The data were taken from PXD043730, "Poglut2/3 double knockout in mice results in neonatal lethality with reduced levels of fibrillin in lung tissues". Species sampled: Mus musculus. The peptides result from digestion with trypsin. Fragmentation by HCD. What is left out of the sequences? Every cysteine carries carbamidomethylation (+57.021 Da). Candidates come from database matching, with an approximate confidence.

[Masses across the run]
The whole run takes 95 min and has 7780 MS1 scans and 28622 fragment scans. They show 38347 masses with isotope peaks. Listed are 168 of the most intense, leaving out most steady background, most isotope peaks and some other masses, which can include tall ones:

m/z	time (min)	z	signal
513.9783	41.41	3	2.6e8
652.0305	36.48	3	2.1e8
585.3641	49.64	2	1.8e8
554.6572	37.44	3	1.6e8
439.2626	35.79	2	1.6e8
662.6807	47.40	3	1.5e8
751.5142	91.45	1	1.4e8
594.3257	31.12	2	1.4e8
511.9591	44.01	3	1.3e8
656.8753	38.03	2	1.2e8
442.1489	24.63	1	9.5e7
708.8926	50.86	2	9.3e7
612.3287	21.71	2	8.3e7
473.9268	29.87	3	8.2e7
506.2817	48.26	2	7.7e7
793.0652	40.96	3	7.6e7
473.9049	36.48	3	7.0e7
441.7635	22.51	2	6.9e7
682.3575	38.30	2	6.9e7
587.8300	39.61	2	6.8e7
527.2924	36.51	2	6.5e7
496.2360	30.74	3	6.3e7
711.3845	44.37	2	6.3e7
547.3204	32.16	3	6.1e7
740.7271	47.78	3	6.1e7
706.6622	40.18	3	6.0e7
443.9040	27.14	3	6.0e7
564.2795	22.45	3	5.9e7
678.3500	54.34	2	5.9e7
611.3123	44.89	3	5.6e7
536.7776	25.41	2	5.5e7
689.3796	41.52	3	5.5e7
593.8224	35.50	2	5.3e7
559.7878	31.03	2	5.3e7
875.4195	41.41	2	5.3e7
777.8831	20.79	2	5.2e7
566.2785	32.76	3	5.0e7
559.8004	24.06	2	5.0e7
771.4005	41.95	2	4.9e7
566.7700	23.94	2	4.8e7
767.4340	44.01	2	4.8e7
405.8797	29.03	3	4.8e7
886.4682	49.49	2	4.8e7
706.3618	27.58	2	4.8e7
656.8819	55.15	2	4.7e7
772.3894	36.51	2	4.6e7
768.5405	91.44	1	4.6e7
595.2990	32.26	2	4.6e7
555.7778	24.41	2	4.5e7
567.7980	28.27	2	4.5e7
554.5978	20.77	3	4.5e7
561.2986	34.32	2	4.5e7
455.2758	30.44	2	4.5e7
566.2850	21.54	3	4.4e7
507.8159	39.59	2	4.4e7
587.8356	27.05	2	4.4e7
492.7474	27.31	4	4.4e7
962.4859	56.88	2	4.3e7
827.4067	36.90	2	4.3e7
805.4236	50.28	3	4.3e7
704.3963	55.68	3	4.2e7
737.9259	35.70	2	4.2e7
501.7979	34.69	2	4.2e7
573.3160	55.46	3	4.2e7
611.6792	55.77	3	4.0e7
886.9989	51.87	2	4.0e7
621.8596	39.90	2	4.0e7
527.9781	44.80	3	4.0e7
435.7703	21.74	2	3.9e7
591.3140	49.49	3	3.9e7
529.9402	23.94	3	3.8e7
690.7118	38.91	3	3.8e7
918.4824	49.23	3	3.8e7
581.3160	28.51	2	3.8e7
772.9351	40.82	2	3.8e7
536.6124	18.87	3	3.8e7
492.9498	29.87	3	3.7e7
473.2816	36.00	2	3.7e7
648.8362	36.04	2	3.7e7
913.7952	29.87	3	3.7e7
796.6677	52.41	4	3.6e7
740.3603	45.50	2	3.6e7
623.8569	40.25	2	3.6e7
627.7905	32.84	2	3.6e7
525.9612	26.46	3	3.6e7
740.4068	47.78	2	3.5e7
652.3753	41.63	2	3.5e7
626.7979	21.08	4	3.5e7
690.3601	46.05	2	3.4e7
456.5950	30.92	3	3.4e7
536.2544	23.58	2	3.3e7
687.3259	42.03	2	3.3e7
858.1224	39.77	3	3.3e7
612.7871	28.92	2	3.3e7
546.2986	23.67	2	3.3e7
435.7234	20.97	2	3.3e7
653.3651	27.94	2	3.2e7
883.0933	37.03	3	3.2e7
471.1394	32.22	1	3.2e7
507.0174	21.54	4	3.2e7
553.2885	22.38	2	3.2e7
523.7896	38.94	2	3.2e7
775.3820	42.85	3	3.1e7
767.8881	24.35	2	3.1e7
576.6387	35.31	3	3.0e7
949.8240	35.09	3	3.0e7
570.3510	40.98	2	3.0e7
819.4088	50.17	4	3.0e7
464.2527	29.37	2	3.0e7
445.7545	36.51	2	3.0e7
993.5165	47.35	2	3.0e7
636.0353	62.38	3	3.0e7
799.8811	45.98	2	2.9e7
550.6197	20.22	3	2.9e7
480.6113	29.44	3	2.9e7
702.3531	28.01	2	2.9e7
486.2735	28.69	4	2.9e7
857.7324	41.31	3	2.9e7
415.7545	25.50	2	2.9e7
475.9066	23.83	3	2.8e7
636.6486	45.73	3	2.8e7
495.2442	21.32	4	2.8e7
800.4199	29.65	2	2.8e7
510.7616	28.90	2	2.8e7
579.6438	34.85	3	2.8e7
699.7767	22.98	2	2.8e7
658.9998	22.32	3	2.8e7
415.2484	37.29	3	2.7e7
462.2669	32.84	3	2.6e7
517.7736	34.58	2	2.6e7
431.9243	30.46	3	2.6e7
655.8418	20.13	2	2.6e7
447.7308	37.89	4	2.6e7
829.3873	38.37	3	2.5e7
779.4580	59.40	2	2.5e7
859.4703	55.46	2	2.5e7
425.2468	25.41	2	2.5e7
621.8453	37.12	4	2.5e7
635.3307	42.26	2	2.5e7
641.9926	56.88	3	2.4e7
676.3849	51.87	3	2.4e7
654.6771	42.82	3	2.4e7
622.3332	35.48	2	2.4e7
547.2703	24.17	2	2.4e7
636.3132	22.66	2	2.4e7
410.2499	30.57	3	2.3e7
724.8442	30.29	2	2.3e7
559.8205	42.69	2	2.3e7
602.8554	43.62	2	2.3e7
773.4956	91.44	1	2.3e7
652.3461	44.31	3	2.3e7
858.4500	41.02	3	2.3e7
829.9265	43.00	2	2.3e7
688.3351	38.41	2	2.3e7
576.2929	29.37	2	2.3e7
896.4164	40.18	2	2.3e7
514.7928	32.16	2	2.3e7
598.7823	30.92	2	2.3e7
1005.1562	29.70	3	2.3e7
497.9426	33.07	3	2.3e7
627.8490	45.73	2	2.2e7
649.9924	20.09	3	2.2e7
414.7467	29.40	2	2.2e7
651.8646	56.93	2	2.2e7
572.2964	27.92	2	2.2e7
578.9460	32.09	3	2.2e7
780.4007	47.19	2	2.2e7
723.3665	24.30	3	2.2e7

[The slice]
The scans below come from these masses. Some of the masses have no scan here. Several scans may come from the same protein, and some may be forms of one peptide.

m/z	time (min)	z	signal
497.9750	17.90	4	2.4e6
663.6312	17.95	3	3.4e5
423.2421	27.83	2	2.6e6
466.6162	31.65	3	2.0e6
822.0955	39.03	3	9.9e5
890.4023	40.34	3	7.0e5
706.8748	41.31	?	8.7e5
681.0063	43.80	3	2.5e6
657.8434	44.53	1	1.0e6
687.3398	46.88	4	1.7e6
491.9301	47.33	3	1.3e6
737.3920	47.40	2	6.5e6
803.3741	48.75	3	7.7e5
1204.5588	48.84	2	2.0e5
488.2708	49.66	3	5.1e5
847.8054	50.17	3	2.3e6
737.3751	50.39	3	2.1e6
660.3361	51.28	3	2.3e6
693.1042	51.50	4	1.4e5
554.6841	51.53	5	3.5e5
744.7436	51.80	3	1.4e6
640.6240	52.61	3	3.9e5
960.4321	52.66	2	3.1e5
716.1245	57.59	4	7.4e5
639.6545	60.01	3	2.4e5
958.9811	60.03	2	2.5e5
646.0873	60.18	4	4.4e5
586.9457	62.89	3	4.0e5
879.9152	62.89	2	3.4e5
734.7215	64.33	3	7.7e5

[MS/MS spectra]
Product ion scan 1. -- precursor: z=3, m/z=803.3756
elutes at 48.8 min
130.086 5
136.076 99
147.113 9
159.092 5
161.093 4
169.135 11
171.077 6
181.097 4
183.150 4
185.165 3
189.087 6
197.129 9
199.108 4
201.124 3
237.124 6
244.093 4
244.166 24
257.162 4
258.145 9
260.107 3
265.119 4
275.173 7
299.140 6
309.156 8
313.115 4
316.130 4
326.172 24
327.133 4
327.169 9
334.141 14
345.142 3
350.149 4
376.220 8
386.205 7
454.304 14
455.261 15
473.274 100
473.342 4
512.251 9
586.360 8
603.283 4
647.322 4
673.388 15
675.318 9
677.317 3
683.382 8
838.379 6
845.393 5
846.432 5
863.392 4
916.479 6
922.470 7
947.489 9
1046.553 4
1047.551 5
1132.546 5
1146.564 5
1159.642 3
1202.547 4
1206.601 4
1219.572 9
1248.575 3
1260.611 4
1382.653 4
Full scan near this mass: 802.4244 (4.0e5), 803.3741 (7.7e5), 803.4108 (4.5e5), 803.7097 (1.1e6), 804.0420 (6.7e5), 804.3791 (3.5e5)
Fragment matches: {"147.113": "y1 +K", "275.173": "y2 +Q", "376.220": "y3 +T", "473.274": "y4 +P", "586.360": "y5 +I", "673.388": "y6 +S", "916.479": "y8 +NE", "1132.546": "y10 +DT", "1219.572": "y11 +S", "1382.653": "y12 +Y", "189.087": "b2 +ST", "677.317": "b6", "863.392": "b7 +W", "130.086": "y1-NH3", "257.162": "y2-H2O", "258.145": "y2-NH3", "455.261": "y4-H2O", "1202.547": "y11-NH3", "171.077": "b2-H2O", "334.141": "b3-H2O", "845.393": "b7-H2O", "161.093": "a2", "169.135": "int PV-CO", "181.097": "int PT-H2O", "197.129": "int PV", "199.108": "int PT", "201.124": "int SI", "237.124": "int TY-CO", "244.093": "int NE", "265.119": "int TY", "299.140": "int YY-CO", "309.156": "int PTQ-H2O", "316.130": "int EW", "326.172": "int PVE", "327.133": "int YY", "327.169": "int PTQ", "345.142": "int TNE", "350.149": "int WY", "512.251": "int PVEW", "675.318": "int PVEWY", "838.379": "int PVEWYY", "136.076": "immonium Y", "159.092": "immonium W"}
Peptide matches:
- STYPVEWYYSDTNESIPTQK 99%

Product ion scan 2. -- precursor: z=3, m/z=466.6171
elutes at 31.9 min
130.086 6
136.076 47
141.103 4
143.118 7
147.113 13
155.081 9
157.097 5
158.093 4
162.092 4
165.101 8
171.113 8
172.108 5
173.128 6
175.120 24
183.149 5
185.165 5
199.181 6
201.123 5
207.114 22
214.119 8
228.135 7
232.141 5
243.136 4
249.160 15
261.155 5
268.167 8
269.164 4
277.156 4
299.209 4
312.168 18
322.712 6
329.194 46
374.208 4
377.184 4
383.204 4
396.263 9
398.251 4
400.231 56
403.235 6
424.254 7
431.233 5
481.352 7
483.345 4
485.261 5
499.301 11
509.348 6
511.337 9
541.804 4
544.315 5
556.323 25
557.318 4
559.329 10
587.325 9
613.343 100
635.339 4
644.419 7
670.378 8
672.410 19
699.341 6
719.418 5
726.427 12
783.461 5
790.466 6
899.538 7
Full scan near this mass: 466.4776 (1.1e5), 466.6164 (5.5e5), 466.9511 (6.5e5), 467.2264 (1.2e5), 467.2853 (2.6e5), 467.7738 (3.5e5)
Fragment matches: {"175.120": "y1 +R", "232.141": "y2 +G", "329.194": "y3 +P", "165.101": "y3 2+", "400.231": "y4 +A", "499.301": "y5 +V", "556.323": "y6 +G", "613.343": "y7 +G", "726.427": "y8 +L", "299.209": "b3 +IKG", "396.263": "b4 +P", "509.348": "b5 +I", "672.410": "b6 +Y", "899.538": "b9 +LGG", "158.093": "y1-NH3", "312.168": "y3-NH3", "383.204": "y4-NH3", "541.804": "y11-NH3 2+", "141.103": "b3-H2O 2+", "481.352": "a5", "644.419": "a6", "143.118": "int LG-CO", "155.081": "int GP", "157.097": "int GV", "171.113": "int LG", "214.119": "int GGV", "228.135": "int LGG", "249.160": "int IY-CO", "268.167": "int GPI", "277.156": "int IY", "374.208": "int PIY", "431.233": "int GPIY", "544.315": "int PIYLG", "136.076": "immonium Y"}
Peptide matches:
- IKGPIYLGGVAPGR 99%

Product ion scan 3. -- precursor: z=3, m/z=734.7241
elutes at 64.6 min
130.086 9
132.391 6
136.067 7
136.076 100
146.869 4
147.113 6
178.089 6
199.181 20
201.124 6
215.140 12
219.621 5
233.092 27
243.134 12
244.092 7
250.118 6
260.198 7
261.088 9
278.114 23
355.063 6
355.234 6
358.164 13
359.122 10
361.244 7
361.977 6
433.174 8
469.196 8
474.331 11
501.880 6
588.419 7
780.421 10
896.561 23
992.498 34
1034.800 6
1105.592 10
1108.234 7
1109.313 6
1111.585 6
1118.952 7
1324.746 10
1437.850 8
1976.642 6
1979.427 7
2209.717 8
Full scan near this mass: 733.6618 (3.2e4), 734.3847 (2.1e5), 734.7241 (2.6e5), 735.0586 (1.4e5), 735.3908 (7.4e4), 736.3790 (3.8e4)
Fragment matches: nothing assigned
Peptide matches: no reliable match

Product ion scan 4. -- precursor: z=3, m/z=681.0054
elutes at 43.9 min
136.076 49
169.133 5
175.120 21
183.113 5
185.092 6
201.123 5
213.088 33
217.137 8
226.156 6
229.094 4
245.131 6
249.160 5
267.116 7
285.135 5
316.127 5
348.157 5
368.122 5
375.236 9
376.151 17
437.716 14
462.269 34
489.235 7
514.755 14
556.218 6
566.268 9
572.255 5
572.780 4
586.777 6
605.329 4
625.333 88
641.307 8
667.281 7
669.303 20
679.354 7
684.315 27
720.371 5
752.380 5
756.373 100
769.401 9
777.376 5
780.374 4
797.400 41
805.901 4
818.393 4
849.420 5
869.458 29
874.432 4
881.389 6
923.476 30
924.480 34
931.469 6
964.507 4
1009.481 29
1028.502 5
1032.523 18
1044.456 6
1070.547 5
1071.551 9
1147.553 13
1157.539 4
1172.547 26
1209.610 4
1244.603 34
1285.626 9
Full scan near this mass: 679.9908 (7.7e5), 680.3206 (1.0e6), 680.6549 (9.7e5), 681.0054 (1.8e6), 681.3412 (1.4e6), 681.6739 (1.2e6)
Fragment matches: {"175.120": "y1 +R", "375.236": "y3 +TV", "462.269": "y4 +S", "625.333": "y5 +Y", "756.373": "y6 +M", "869.458": "y7 +L", "1032.523": "y8 +Y", "1147.553": "y9 +D", "1244.603": "y10 +P", "679.354": "y11 2+ +I", "226.156": "b2 +KP", "684.315": "b6", "797.400": "b7 +I", "1009.481": "b9 +PD", "1172.547": "b10 +Y", "586.777": "b10 2+", "1285.626": "b11 +L", "780.374": "b7-NH3", "769.401": "a7", "183.113": "int TV-H2O", "185.092": "int PS", "201.123": "int TV", "213.088": "int PD", "217.137": "int LM-CO", "245.131": "int LM", "376.151": "int PDY", "489.235": "int IPDY", "556.218": "int PPSCN", "572.255": "int PSCNI", "669.303": "int PPSCNI", "136.076": "immonium Y"}
Peptide matches:
- KPPSCNIPDYLMYSTVR 99%
Likely also present: GGNSNGALCHFPFLYNNR (3+, m/z 679.99): b3 229.094, b4 316.127, y4 566.268, y7 923.476, y8 1070.547

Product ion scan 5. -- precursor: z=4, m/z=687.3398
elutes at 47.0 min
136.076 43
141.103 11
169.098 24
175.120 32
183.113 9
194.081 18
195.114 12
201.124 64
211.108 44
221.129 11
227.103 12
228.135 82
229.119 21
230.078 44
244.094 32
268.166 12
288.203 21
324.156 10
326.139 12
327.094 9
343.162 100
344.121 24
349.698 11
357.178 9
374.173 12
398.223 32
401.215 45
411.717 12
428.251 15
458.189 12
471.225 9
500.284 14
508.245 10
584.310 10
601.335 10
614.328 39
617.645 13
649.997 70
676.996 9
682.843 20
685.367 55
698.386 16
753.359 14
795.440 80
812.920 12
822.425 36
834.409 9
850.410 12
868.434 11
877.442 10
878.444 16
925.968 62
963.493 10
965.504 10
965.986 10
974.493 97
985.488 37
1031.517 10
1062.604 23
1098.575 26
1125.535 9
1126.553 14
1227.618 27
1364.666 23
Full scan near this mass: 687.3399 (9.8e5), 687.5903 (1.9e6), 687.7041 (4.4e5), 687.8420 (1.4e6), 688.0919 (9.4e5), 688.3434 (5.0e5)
Fragment matches: {"175.120": "y1 +R", "401.215": "y3 +PE", "500.284": "y4 +V", "614.328": "y5 +N", "685.367": "y6 +A", "822.425": "y7 +H", "411.717": "y7 2+", "985.488": "y8 +Y", "1098.575": "y9 +I", "1227.618": "y10 +E", "1364.666": "y11 +H", "682.843": "y11 2+", "812.920": "y13 2+ +FL", "877.442": "y14 2+ +E", "925.968": "y15 2+ +P", "617.645": "y15 3+", "974.493": "y16 2+ +P", "649.997": "y16 3+", "1031.517": "y17 2+ +N", "228.135": "b2 +VQ", "343.162": "b3 +D", "868.434": "y14-H2O 2+", "965.986": "y16-NH3 2+", "211.108": "b2-NH3", "326.139": "b3-NH3", "195.114": "int PP", "201.124": "int DI-CO", "227.103": "int PE", "229.119": "int DI", "230.078": "int ND", "244.094": "int QD", "324.156": "int PPE", "344.121": "int NDN", "357.178": "int QDI", "374.173": "int PEF", "398.223": "int FLH", "458.189": "int DIND", "471.225": "int QDIN", "584.310": "int PPEFL", "753.359": "int PEFLHE", "136.076": "immonium Y"}
Peptide matches:
- VQDINDNPPEFLHEIYHANVPER 99%

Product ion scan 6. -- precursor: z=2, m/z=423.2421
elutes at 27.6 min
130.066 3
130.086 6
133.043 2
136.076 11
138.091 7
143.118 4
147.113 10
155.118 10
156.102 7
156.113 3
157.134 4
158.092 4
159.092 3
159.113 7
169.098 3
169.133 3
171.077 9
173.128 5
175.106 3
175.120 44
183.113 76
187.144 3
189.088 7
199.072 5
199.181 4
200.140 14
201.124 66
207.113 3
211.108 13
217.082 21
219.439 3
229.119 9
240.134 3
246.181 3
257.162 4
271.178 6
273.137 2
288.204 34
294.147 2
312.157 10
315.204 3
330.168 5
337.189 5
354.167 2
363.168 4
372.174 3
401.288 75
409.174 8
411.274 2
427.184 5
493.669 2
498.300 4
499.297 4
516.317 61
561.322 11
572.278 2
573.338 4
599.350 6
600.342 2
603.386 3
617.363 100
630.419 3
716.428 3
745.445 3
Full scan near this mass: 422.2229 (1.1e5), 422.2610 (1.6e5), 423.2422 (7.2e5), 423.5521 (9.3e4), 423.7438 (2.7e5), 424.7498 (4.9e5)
Fragment matches: {"175.120": "y1 +R", "288.204": "y2 +L", "401.288": "y3 +L", "516.317": "y4 +D", "617.363": "y5 +T", "716.428": "y6 +V", "229.119": "b2 +EV", "330.168": "b3 +T", "158.092": "y1-NH3", "271.178": "y2-NH3", "498.300": "y4-H2O", "599.350": "y5-H2O", "600.342": "y5-NH3", "211.108": "b2-H2O", "312.157": "b3-H2O", "427.184": "b4-H2O", "201.124": "a2", "189.088": "int TD-CO", "199.072": "int TD-H2O", "217.082": "int TD"}
Peptide matches:
- EVTDLLR 99%

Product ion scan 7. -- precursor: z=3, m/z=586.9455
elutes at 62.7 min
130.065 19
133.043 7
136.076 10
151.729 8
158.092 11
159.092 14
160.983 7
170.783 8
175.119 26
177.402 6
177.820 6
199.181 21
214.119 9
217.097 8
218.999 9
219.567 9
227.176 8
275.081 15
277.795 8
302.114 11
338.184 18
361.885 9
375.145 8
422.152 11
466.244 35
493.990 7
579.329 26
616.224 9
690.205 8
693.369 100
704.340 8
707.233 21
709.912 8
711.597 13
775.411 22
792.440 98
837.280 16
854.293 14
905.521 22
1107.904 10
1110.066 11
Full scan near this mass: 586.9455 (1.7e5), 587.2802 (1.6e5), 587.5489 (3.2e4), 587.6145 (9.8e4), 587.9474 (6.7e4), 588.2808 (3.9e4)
Fragment matches: {"175.119": "y1 +R", "338.184": "y2 +Y", "466.244": "y3 +Q", "579.329": "y4 +L", "693.369": "y5 +N", "792.440": "y6 +V", "905.521": "y7 +L", "302.114": "b2 +WD", "707.233": "b5 +MCN", "854.293": "b6 +F", "158.092": "y1-NH3", "775.411": "y6-NH3", "690.205": "b5-NH3", "837.280": "b6-NH3", "214.119": "int VN", "275.081": "int CN", "422.152": "int CNF", "133.043": "immonium C(cam)", "136.076": "immonium Y", "159.092": "immonium W"}
Peptide matches:
- WDMCNFLVNLQYR 99%

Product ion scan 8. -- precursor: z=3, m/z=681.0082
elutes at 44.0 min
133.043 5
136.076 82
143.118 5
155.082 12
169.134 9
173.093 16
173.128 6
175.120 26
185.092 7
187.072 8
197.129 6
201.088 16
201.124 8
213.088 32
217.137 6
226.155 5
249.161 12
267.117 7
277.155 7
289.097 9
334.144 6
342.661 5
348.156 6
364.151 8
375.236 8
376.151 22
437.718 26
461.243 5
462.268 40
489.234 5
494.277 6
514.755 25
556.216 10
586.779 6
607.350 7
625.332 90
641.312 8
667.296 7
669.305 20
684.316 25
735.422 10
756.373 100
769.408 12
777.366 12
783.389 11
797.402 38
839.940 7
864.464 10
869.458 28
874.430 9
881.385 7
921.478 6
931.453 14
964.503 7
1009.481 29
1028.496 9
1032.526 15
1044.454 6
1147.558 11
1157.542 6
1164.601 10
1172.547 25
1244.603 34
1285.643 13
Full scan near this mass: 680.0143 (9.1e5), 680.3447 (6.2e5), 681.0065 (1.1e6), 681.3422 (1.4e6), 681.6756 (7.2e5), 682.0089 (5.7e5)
Same precursor as scan 4 and at about the same time. The peaks in common include that scan's y3, y4, y5, y6, y7, y8, y9 and y10.
Fragment matches: {"175.120": "y1 +R", "375.236": "y3 +TV", "462.268": "y4 +S", "625.332": "y5 +Y", "756.373": "y6 +M", "869.458": "y7 +L", "1032.526": "y8 +Y", "1147.558": "y9 +D", "1244.603": "y10 +P", "226.155": "b2 +KP", "684.316": "b6", "342.661": "b6 2+", "797.402": "b7 +I", "1009.481": "b9 +PD", "1172.547": "b10 +Y", "586.779": "b10 2+", "1285.643": "b11 +L", "667.296": "b6-NH3", "334.144": "b6-NH3 2+", "769.408": "a7", "173.128": "int TV-CO", "185.092": "int PS", "201.124": "int TV", "213.088": "int PD", "249.161": "int YL-CO", "277.155": "int YL", "376.151": "int PDY", "489.234": "int IPDY", "669.305": "int PPSCNI", "133.043": "immonium C(cam)", "136.076": "immonium Y"}
Peptide matches:
- KPPSCNIPDYLMYSTVR 90%

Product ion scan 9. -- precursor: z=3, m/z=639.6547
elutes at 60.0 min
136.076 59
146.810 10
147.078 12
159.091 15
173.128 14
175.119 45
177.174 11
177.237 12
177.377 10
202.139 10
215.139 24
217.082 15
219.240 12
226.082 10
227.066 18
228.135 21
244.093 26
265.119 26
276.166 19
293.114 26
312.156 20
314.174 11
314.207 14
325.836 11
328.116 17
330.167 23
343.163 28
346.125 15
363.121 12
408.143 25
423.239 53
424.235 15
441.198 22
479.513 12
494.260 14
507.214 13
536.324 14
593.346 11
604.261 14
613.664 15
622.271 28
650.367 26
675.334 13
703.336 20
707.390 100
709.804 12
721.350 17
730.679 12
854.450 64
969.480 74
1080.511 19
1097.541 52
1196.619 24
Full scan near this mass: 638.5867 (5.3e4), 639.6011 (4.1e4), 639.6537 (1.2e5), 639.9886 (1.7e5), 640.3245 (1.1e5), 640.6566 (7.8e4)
Fragment matches: {"175.119": "y1 +R", "276.166": "y2 +T", "423.239": "y3 +F", "536.324": "y4 +I", "650.367": "y5 +N", "707.390": "y6 +G", "854.450": "y7 +F", "969.480": "y8 +D", "1097.541": "y9 +Q", "1196.619": "y10 +V", "293.114": "b2 +YE", "408.143": "b3 +D", "622.271": "b5 +TL", "721.350": "b6 +V", "1080.511": "y9-NH3", "604.261": "b5-H2O", "703.336": "b6-H2O", "265.119": "a2", "215.139": "int TL", "217.082": "int DT", "228.135": "int VQ", "244.093": "int QD", "312.156": "int DTL-H2O", "314.207": "int TLV", "328.116": "int EDT-H2O", "330.167": "int DTL", "343.163": "int VQD", "346.125": "int EDT", "136.076": "immonium Y"}
Peptide matches:
- YEDTLVVQDFGNIFTR 99%

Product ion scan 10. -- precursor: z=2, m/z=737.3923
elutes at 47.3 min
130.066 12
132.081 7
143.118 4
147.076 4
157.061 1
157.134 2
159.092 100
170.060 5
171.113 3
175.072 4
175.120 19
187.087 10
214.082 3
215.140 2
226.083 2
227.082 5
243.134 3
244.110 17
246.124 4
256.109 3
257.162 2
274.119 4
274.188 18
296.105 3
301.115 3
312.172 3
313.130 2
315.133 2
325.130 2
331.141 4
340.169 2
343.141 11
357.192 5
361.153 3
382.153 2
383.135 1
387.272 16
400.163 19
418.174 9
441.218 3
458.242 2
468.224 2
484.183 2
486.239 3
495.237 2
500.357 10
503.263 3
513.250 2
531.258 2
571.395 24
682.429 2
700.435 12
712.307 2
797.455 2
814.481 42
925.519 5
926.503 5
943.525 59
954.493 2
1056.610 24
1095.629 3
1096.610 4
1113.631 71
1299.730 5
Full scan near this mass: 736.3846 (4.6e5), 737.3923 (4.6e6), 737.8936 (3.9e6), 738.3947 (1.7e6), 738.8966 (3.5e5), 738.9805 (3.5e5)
Fragment matches: {"175.120": "y1 +R", "274.188": "y2 +V", "387.272": "y3 +I", "500.357": "y4 +L", "571.395": "y5 +A", "700.435": "y6 +E", "814.481": "y7 +N", "943.525": "y8 +E", "1056.610": "y9 +L", "1113.631": "y10 +G", "175.072": "b2 +SS", "361.153": "b3 +W", "418.174": "b4 +G", "531.258": "b5 +L", "257.162": "y2-NH3", "682.429": "y6-H2O", "797.455": "y7-NH3", "925.519": "y8-H2O", "926.503": "y8-NH3", "1095.629": "y10-H2O", "1096.610": "y10-NH3", "157.061": "b2-H2O", "343.141": "b3-H2O", "400.163": "b4-H2O", "513.250": "b5-H2O", "147.076": "a2", "503.263": "a5", "143.118": "int GL-CO", "171.113": "int GL", "215.140": "int LE-CO", "243.134": "int LE", "244.110": "int WG", "246.124": "int SW-CO", "256.109": "int SW-H2O", "274.119": "int SW", "313.130": "int SWG-H2O", "315.133": "int NEA", "331.141": "int SWG", "357.192": "int WGL", "486.239": "int WGLE", "159.092": "immonium W"}
Peptide matches:
- SSWGLENEALIVR 99%

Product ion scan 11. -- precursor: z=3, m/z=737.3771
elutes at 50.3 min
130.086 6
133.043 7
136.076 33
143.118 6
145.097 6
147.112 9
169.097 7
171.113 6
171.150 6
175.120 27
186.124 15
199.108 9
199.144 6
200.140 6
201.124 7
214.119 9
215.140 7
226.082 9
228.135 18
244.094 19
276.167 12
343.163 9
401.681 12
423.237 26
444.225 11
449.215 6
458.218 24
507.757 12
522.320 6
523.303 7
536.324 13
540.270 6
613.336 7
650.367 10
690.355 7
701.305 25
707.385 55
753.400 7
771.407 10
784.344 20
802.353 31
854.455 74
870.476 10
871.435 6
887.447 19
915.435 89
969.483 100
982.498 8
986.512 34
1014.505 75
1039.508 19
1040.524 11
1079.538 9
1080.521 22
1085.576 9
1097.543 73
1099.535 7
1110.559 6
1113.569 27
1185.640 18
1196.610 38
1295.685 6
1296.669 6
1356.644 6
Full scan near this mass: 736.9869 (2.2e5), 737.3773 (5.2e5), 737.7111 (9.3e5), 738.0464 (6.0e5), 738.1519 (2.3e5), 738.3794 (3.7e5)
Relative to scan 9, the neutral mass is about 293.17 Da heavier. Shared peaks include that scan's y3, y4, y5, y6, y7, y8, y9 and y10. Moved by the same mass: that scan's b3 to 701.305 (b5 here), b5 to 915.435 (b7 here), b6 to 1014.505 (b8 here).
Fragment matches: {"175.120": "y1 +R", "276.167": "y2 +T", "423.237": "y3 +F", "536.324": "y4 +I", "650.367": "y5 +N", "707.385": "y6 +G", "854.455": "y7 +F", "969.483": "y8 +D", "1097.543": "y9 +Q", "1196.610": "y10 +V", "1295.685": "y11 +V", "701.305": "b5", "802.353": "b6 +T", "401.681": "b6 2+", "915.435": "b7 +L", "458.218": "b7 2+", "1014.505": "b8 +V", "507.757": "b8 2+", "1113.569": "b9 +V", "1356.644": "b11 +QD", "690.355": "y6-NH3", "1079.538": "y9-H2O", "1080.521": "y9-NH3", "540.270": "y9-H2O 2+", "784.344": "b6-H2O", "449.215": "b7-H2O 2+", "887.447": "a7", "986.512": "a8", "1085.576": "a9", "171.150": "int VV-CO", "199.144": "int VV", "200.140": "int VQ-CO", "215.140": "int TL", "228.135": "int VQ", "244.094": "int QD", "343.163": "int VQD", "136.076": "immonium Y"}
Peptide matches:
- HRYEDTLVVQDFGNIFTR 99%

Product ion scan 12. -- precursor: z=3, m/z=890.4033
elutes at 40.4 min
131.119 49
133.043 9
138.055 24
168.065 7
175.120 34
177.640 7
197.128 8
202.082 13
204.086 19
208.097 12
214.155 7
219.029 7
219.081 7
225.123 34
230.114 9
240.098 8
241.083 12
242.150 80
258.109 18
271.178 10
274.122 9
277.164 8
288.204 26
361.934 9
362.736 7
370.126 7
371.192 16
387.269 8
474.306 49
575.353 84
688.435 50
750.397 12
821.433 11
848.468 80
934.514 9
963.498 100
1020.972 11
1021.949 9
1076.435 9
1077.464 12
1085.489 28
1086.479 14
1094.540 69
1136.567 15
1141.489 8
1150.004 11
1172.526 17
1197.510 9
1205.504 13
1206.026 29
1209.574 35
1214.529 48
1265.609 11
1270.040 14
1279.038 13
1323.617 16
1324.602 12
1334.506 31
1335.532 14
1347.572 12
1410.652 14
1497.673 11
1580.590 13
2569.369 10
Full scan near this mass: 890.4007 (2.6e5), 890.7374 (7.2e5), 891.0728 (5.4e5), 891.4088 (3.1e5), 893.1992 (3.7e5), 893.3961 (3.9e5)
Fragment matches: {"175.120": "y1 +R", "288.204": "y2 +L", "387.269": "y3 +V", "474.306": "y4 +S", "575.353": "y5 +T", "688.435": "y6 +L", "848.468": "y7 +C", "963.498": "y8 +D", "1094.540": "y9 +M", "1209.574": "y10 +D", "1323.617": "y11 +N", "1410.652": "y12 +S", "1497.673": "y13 +S", "1020.972": "y18 2+", "1150.004": "y20 2+ +EE", "1214.529": "y21 2+ +E", "242.150": "b2 +IQ", "371.192": "b3 +E", "1085.489": "b9", "1172.526": "b10 +S", "271.178": "y2-NH3", "1141.489": "y20-NH3 2+", "1205.504": "y21-H2O 2+", "1206.026": "y21-NH3 2+", "1270.040": "y22-NH3 2+", "225.123": "b2-NH3", "214.155": "a2", "202.082": "int SN", "230.114": "int QE-CO", "240.098": "int QE-H2O", "258.109": "int QE", "274.122": "int CL", "133.043": "immonium C(cam)"}
Peptide matches:
- IQEEEGRNESSSNDMDCLTSVLR 99%

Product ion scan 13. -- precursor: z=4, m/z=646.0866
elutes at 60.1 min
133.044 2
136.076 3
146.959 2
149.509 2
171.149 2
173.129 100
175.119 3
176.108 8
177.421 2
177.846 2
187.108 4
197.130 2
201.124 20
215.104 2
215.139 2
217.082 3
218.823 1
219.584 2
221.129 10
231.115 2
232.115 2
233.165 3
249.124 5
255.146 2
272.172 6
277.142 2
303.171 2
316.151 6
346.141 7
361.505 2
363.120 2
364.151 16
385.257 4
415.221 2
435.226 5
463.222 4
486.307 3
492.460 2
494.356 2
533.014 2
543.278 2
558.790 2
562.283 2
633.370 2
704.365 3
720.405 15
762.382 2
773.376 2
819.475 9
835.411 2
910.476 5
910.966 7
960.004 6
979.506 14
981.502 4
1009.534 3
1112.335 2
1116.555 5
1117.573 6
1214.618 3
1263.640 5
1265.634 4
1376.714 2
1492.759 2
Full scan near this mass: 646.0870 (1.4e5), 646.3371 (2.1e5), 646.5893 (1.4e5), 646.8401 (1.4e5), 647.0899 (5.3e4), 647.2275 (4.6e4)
Fragment matches: {"175.119": "y1 +R", "272.172": "y2 +P", "385.257": "y3 +L", "486.307": "y4 +T", "633.370": "y5 +F", "720.405": "y6 +S", "819.475": "y7 +V", "979.506": "y8 +C", "1116.555": "y9 +H", "558.790": "y9 2+", "1263.640": "y10 +F", "1376.714": "y11 +L", "910.476": "y15 2+", "960.004": "y16 2+ +V", "1009.534": "y17 2+ +V", "1117.573": "y19 2+ +TD", "201.124": "b2 +SL", "255.146": "y2-NH3", "173.129": "a2", "187.108": "int VS", "197.130": "int TL-H2O", "215.104": "int DV", "215.139": "int TL", "217.082": "int TD", "221.129": "int FT-CO", "231.115": "int FT-H2O", "249.124": "int FT", "316.151": "int TDV", "346.141": "int FTD-H2O", "364.151": "int FTD", "415.221": "int TDVV", "435.226": "int VSFT", "463.222": "int FTDV", "133.044": "immonium C(cam)"}
Peptide matches:
- SLFTDVVAEKDLFHCVSFTLPR 99%

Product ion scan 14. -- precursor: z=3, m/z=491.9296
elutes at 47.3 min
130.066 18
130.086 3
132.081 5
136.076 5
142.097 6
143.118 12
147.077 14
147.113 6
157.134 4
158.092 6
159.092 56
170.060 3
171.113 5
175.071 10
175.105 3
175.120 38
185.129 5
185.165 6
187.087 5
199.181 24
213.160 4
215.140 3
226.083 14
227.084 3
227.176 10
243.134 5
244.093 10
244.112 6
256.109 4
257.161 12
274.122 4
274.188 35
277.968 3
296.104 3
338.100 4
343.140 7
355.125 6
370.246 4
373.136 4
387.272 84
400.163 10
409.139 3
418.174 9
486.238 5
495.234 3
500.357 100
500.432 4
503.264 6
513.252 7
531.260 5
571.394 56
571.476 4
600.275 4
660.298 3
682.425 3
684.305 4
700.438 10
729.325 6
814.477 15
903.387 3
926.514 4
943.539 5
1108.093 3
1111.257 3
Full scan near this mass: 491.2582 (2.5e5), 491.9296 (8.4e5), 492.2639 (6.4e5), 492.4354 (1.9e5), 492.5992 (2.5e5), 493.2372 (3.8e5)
The same neutral mass as scan 10, at another charge and at about the same time. Recurring here: that scan's b5, y1, y2, y3, y4, y5, y6 and y7.
Fragment matches: {"175.120": "y1 +R", "274.188": "y2 +V", "387.272": "y3 +I", "500.357": "y4 +L", "571.394": "y5 +A", "700.438": "y6 +E", "814.477": "y7 +N", "175.071": "b2 +SS", "418.174": "b4 +WG", "531.260": "b5 +L", "660.298": "b6 +E", "903.387": "b8 +NE", "158.092": "y1-NH3", "257.161": "y2-NH3", "370.246": "y3-NH3", "682.425": "y6-H2O", "343.140": "b3-H2O", "400.163": "b4-H2O", "513.252": "b5-H2O", "147.077": "a2", "503.264": "a5", "143.118": "int GL-CO", "157.134": "int AL-CO", "171.113": "int GL", "185.129": "int AL", "185.165": "int IV-CO", "199.181": "int LI-CO", "213.160": "int IV", "215.140": "int LE-CO", "226.083": "int EN-H2O", "227.176": "int LI", "243.134": "int LE", "244.093": "int EN", "256.109": "int SW-H2O", "274.122": "int SW", "355.125": "int ENE-H2O", "373.136": "int ENE", "486.238": "int WGLE", "159.092": "immonium W"}
Peptide matches:
- SSWGLENEALIVR 99%

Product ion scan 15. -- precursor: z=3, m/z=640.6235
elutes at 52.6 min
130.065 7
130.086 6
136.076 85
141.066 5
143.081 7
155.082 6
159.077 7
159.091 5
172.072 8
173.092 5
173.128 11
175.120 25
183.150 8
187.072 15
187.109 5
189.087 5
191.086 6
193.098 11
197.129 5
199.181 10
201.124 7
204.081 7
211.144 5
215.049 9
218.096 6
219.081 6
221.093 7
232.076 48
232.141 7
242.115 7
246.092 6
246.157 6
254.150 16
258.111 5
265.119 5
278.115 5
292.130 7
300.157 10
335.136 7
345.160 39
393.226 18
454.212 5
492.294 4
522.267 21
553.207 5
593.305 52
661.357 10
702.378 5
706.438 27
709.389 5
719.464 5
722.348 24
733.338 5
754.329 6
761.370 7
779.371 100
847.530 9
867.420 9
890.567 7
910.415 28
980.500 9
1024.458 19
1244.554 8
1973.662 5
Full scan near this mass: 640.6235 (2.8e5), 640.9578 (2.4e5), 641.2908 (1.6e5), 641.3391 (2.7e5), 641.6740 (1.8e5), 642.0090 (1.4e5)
Fragment matches: {"175.120": "y1 +R", "246.157": "y2 +A", "393.226": "y3 +F", "522.267": "y4 +E", "593.305": "y5 +A", "722.348": "y6 +E", "779.371": "y7 +G", "910.415": "y8 +M", "1024.458": "y9 +N", "232.076": "b2 +AC", "345.160": "b3 +L", "733.338": "b7", "204.081": "a2", "159.077": "int GE-CO", "173.128": "int IS-CO", "187.072": "int GE", "191.086": "int SM-CO", "193.098": "int GY-CO", "201.124": "int IS", "218.096": "int NM-CO", "219.081": "int SM", "221.093": "int GY", "246.092": "int NM", "258.111": "int GEA", "278.115": "int YN", "335.136": "int GYN", "136.076": "immonium Y"}
Peptide matches:
- ACLISMGYNMGEAEFAR 99%

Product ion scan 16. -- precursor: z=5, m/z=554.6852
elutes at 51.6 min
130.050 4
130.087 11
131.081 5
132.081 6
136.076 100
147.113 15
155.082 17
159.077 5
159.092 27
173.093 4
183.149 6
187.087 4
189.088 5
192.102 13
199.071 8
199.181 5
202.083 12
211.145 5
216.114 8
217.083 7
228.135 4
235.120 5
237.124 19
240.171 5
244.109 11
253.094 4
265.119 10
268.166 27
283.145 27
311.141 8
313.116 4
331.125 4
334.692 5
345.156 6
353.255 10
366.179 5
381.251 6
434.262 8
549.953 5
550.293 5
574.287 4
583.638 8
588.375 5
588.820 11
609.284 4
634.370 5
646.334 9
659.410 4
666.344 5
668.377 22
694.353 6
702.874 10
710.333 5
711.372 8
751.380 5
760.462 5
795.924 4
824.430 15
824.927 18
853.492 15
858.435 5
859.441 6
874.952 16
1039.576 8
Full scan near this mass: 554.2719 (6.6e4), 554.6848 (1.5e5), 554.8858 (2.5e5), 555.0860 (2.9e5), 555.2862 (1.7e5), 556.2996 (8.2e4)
Fragment matches: {"147.113": "y1 +K", "434.262": "y4 +STV", "668.377": "y6 +PH", "334.692": "y6 2+", "853.492": "y8 +GK", "1039.576": "y9 +W", "588.820": "y10 2+ +H", "646.334": "y11 2+ +D", "702.874": "y12 2+ +L", "795.924": "y13 2+ +W", "824.430": "y14 2+ +G", "549.953": "y14 3+", "874.952": "y15 2+ +T", "583.638": "y15 3+", "155.082": "b2 +GP", "268.166": "b3 +L", "381.251": "b4 +I", "711.372": "b7 +NSE", "858.435": "b8 +F", "130.087": "y1-NH3", "240.171": "a3", "353.255": "a4", "131.081": "int TG-CO", "159.077": "int TG", "183.149": "int PL-CO", "189.088": "int ST", "199.071": "int SE-H2O", "202.083": "int NS", "211.145": "int PL", "216.114": "int GW-CO", "217.083": "int SE", "228.135": "int IN", "235.120": "int PH", "237.124": "int YT-CO", "244.109": "int GW", "253.094": "int DH", "265.119": "int YT", "283.145": "int FY-CO", "311.141": "int FY", "313.116": "int NSE-H2O", "331.125": "int NSE", "345.156": "int TGW", "366.179": "int LDH", "136.076": "immonium Y", "159.092": "immonium W", "550.293": "y14 3+ isotope", "824.927": "y14 2+ isotope"}
Peptide matches:
- GPLINSEFYTGWLDHWGKPHSTVK 99%

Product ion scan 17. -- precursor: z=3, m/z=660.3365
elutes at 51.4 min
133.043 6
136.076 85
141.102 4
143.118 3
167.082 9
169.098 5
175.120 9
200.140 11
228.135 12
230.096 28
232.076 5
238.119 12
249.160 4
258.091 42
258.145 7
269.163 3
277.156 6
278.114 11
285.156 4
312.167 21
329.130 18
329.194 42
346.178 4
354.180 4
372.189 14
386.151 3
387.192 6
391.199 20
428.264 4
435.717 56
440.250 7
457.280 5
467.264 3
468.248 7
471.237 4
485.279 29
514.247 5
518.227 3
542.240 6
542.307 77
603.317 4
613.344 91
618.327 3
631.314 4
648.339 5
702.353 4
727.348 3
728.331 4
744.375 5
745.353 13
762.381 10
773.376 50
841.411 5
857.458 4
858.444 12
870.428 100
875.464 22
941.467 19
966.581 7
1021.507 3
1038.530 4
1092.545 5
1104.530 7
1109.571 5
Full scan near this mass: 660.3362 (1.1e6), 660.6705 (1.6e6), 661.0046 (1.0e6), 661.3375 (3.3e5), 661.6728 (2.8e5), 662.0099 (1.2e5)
Fragment matches: {"175.120": "y1 +R", "329.194": "y3 +PG", "428.264": "y4 +V", "542.307": "y6 +GG", "613.344": "y7 +A", "773.376": "y8 +C", "387.192": "y8 2+", "870.428": "y9 +P", "435.717": "y9 2+", "941.467": "y10 +A", "471.237": "y10 2+", "1104.530": "y11 +Y", "258.145": "b3 +SGL", "372.189": "b4 +N", "485.279": "b5 +I", "648.339": "b6 +Y", "762.381": "b7 +N", "875.464": "b8 +L", "1038.530": "b9 +Y", "1109.571": "b10 +A", "312.167": "y3-NH3", "354.180": "b4-H2O", "467.264": "b5-H2O", "468.248": "b5-NH3", "631.314": "b6-NH3", "744.375": "b7-H2O", "745.353": "b7-NH3", "857.458": "b8-H2O", "858.444": "b8-NH3", "1021.507": "b9-NH3", "1092.545": "b10-NH3", "457.280": "a5", "141.102": "int AP-CO", "169.098": "int AP", "200.140": "int LN-CO", "228.135": "int LN", "230.096": "int PC-CO", "232.076": "int CA", "249.160": "int IY-CO", "258.091": "int PC", "277.156": "int IY", "278.114": "int YN", "285.156": "int GLN", "329.130": "int APC", "386.151": "int PCAG", "391.199": "int NIY", "542.240": "int PCAGGV", "133.043": "immonium C(cam)", "136.076": "immonium Y"}
Peptide matches:
- SGLNIYNLYAPCAGGVPGR 99%

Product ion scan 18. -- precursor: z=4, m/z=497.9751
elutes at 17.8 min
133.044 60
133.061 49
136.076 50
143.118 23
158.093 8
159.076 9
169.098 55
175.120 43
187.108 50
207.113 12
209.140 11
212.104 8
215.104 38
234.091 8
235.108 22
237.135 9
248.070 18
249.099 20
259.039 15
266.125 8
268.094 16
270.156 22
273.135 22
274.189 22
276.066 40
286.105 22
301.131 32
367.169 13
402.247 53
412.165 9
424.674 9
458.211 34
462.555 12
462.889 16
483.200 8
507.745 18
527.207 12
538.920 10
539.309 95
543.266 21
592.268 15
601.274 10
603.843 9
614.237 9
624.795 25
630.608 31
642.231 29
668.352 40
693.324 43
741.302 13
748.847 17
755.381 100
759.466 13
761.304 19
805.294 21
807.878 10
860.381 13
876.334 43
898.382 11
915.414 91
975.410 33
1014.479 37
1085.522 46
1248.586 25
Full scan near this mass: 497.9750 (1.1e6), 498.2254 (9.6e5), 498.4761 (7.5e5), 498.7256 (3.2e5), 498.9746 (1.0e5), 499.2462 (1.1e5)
Fragment matches: {"175.120": "y1 +R", "274.189": "y2 +V", "402.247": "y3 +Q", "539.309": "y4 +H", "270.156": "y4 2+", "668.352": "y5 +E", "755.381": "y6 +S", "915.414": "y7 +C", "458.211": "y7 2+", "1014.479": "y8 +V", "507.745": "y8 2+", "1085.522": "y9 +A", "543.266": "y9 2+", "1248.586": "y10 +Y", "624.795": "y10 2+", "693.324": "y11 2+ +H", "462.555": "y11 3+", "807.878": "y13 2+ +TQ", "538.920": "y13 3+", "592.268": "y14 3+ +C", "630.608": "y15 3+ +D", "215.104": "b2 +VD", "741.302": "b6", "975.410": "b8 +YA", "158.093": "y1-NH3", "898.382": "y7-NH3", "748.847": "y12-NH3 2+", "187.108": "a2", "207.113": "int YA-CO", "235.108": "int YA", "248.070": "int CS", "266.125": "int QH", "273.135": "int HY-CO", "276.066": "int DC", "301.131": "int HY", "527.207": "int CTQH", "133.044": "immonium C(cam)", "136.076": "immonium Y", "462.889": "y11 3+ isotope"}
Peptide matches:
- VDCTQHYAVCSEHQVR 99%

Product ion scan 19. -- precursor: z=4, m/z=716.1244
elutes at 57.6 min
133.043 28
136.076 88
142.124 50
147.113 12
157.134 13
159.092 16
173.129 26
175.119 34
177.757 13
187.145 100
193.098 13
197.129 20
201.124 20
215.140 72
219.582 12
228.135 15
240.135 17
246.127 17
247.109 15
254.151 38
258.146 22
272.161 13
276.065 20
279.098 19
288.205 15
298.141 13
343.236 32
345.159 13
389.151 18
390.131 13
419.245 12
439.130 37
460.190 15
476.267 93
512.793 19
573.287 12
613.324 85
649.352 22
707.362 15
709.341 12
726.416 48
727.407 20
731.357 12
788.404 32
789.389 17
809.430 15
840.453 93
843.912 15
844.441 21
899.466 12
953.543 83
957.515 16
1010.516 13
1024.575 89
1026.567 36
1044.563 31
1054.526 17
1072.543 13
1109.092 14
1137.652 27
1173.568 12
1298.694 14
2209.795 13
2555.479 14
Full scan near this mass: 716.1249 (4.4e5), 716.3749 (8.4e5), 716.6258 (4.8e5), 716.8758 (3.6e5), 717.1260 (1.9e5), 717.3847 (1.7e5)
Fragment matches: {"175.119": "y1 +R", "288.205": "y2 +I", "419.245": "y3 +M", "476.267": "y4 +G", "613.324": "y5 +H", "726.416": "y6 +L", "840.453": "y7 +N", "953.543": "y8 +L", "1024.575": "y9 +A", "512.793": "y9 2+", "1137.652": "y10 +L", "649.352": "y11 2+ +C", "788.404": "y13 2+ +YD", "215.140": "b2 +IT", "272.161": "b3 +G", "844.441": "b8", "957.515": "b9 +L", "1044.563": "b10 +S", "843.912": "y14-H2O 2+", "197.129": "b2-H2O", "254.151": "b3-H2O", "1026.567": "b10-H2O", "187.145": "a2", "173.129": "int VT-CO", "201.124": "int VT", "228.135": "int LN", "240.135": "int EK-H2O", "258.146": "int EK", "276.065": "int DC", "279.098": "int YD", "345.159": "int CLA", "389.151": "int DCL", "439.130": "int YDC", "460.190": "int DCLA", "133.043": "immonium C(cam)", "136.076": "immonium Y"}
Peptide matches:
- ITGVTEKDLSLEYDCLALNLHGMIR 99%

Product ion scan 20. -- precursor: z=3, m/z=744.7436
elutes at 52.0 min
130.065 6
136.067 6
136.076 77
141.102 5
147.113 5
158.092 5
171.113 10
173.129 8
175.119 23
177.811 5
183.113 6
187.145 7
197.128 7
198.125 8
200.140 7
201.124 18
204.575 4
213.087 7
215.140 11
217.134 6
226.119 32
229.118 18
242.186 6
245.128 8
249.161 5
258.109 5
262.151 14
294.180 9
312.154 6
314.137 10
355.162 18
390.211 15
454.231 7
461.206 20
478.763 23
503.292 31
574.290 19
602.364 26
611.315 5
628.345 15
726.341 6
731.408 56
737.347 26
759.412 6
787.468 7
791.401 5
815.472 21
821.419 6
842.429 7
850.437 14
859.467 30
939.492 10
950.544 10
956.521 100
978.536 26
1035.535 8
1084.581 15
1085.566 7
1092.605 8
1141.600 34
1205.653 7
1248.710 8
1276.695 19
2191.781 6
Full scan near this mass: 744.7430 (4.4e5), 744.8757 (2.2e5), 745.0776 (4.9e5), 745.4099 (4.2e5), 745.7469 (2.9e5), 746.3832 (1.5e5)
Fragment matches: {"175.119": "y1 +R", "262.151": "y2 +S", "390.211": "y3 +Q", "503.292": "y4 +L", "602.364": "y5 +V", "731.408": "y6 +E", "859.467": "y7 +Q", "956.521": "y8 +P", "478.763": "y8 2+", "1084.581": "y10 +GA", "1141.600": "y11 +G", "242.186": "b2 +KI", "294.180": "b5 2+ +PFT", "815.472": "b7 +DI", "978.536": "b8 +Y", "1205.653": "b11 +IGG", "1276.695": "b12 +A", "158.092": "y1-NH3", "245.128": "y2-NH3", "842.429": "y7-NH3", "939.492": "y8-NH3", "787.468": "a7", "950.544": "a8", "1248.710": "a12", "171.113": "int IG", "198.125": "int PQ-CO", "201.124": "int DI-CO", "226.119": "int PQ", "229.118": "int DI", "258.109": "int QE", "355.162": "int PQE", "454.231": "int PQEV", "461.206": "int PFTD", "574.290": "int PFTDI", "737.347": "int PFTDIY", "136.076": "immonium Y"}
Peptide matches:
- KIPFTDIYIGGAPQEVLQSR 99%

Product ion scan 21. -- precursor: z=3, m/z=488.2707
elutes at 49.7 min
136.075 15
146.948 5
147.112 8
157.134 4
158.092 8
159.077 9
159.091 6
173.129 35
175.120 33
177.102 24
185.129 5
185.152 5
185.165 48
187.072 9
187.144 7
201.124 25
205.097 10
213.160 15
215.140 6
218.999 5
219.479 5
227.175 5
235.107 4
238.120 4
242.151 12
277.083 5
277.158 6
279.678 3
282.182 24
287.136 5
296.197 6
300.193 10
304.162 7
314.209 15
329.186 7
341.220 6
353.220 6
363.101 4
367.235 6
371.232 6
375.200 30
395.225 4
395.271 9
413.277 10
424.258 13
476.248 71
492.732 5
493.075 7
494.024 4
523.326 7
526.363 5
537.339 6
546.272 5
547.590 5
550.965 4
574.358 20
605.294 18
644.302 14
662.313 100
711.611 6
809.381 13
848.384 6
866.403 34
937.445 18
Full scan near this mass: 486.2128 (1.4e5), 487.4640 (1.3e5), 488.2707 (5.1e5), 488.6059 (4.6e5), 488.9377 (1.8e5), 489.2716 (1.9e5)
Fragment matches: {"175.120": "y1 +R", "304.162": "y2 +E", "375.200": "y3 +A", "476.248": "y4 +T", "605.294": "y5 +E", "662.313": "y6 +G", "809.381": "y7 +F", "866.403": "y8 +G", "937.445": "y9 +A", "213.160": "b2 +IV", "300.193": "b3 +S", "413.277": "b4 +L", "526.363": "b5 +L", "158.092": "y1-NH3", "287.136": "y2-NH3", "644.302": "y6-H2O", "282.182": "b3-H2O", "395.271": "b4-H2O", "185.165": "a2", "157.134": "int LA-CO", "159.077": "int GE-CO", "173.129": "int SL-CO", "177.102": "int GF-CO", "185.129": "int LA", "187.072": "int GE", "201.124": "int SL", "205.097": "int GF", "227.175": "int LL", "242.151": "int LAG", "296.197": "int SLL-H2O", "314.209": "int SLL"}
Peptide matches:
- IVSLLAGFGETAER 99%

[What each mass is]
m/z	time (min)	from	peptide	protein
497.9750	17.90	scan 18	VDCTQHYAVCSEHQVR	Txndc5
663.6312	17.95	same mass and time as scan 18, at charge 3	VDCTQHYAVCSEHQVR	Txndc5
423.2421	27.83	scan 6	EVTDLLR	Lamc1 (or a close relative)
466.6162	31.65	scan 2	IKGPIYLGGVAPGR	Lama4
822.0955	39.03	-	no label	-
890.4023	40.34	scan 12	IQEEEGRNESSSNDMDCLTSVLR	Il1rl1
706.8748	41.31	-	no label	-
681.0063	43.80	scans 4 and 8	KPPSCNIPDYLMYSTVR	Il1rl1
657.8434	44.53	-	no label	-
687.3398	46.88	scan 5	VQDINDNPPEFLHEIYHANVPER	Cdh11
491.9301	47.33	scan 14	SSWGLENEALIVR	Il1rl1
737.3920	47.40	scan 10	SSWGLENEALIVR	Il1rl1
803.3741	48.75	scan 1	STYPVEWYYSDTNESIPTQK	Il1rl1
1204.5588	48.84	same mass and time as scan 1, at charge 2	STYPVEWYYSDTNESIPTQK	Il1rl1
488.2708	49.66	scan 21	IVSLLAGFGETAER	Lgmn
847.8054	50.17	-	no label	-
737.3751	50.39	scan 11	HRYEDTLVVQDFGNIFTR	Ctsa
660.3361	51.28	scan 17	SGLNIYNLYAPCAGGVPGR	Ctsa
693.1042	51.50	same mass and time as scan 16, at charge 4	GPLINSEFYTGWLDHWGKPHSTVK	Glb1
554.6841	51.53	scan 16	GPLINSEFYTGWLDHWGKPHSTVK	Glb1
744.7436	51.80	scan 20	KIPFTDIYIGGAPQEVLQSR	Lama4
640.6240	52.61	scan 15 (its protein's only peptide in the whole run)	ACLISMGYNMGEAEFAR	Actn1 (rests on one peptide)
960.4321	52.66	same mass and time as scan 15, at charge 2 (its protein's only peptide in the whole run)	ACLISMGYNMGEAEFAR	Actn1 (rests on one peptide)
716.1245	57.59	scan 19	ITGVTEKDLSLEYDCLALNLHGMIR	Il1rl1
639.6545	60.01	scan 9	YEDTLVVQDFGNIFTR	Ctsa
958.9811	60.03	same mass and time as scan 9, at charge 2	YEDTLVVQDFGNIFTR	Ctsa
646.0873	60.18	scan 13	SLFTDVVAEKDLFHCVSFTLPR	A2M of Bos taurus, a contaminant
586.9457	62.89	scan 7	WDMCNFLVNLQYR	Ctsa
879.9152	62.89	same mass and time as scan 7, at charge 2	WDMCNFLVNLQYR	Ctsa
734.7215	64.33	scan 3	no label	-

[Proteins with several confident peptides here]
- Scans 1, 4, 8, 10, 12, 14 and 19: 5 peptides of Interleukin-1 receptor-like 1 (Il1rl1, P14719). These scans cover residues 29-41, 48-67, 113-129 and 271-318 of its 567 residues.
- Scans 2 and 20: 2 peptides of Laminin subunit alpha-4 (Lama4, P97927). These scans cover residues 1162-1181 and 1581-1594 of its 1816 residues.
- Scans 7, 9, 11 and 17: 4 peptides of Lysosomal protective protein (Ctsa, P16675). These scans cover residues 265-301 and 353-365 of its 474 residues.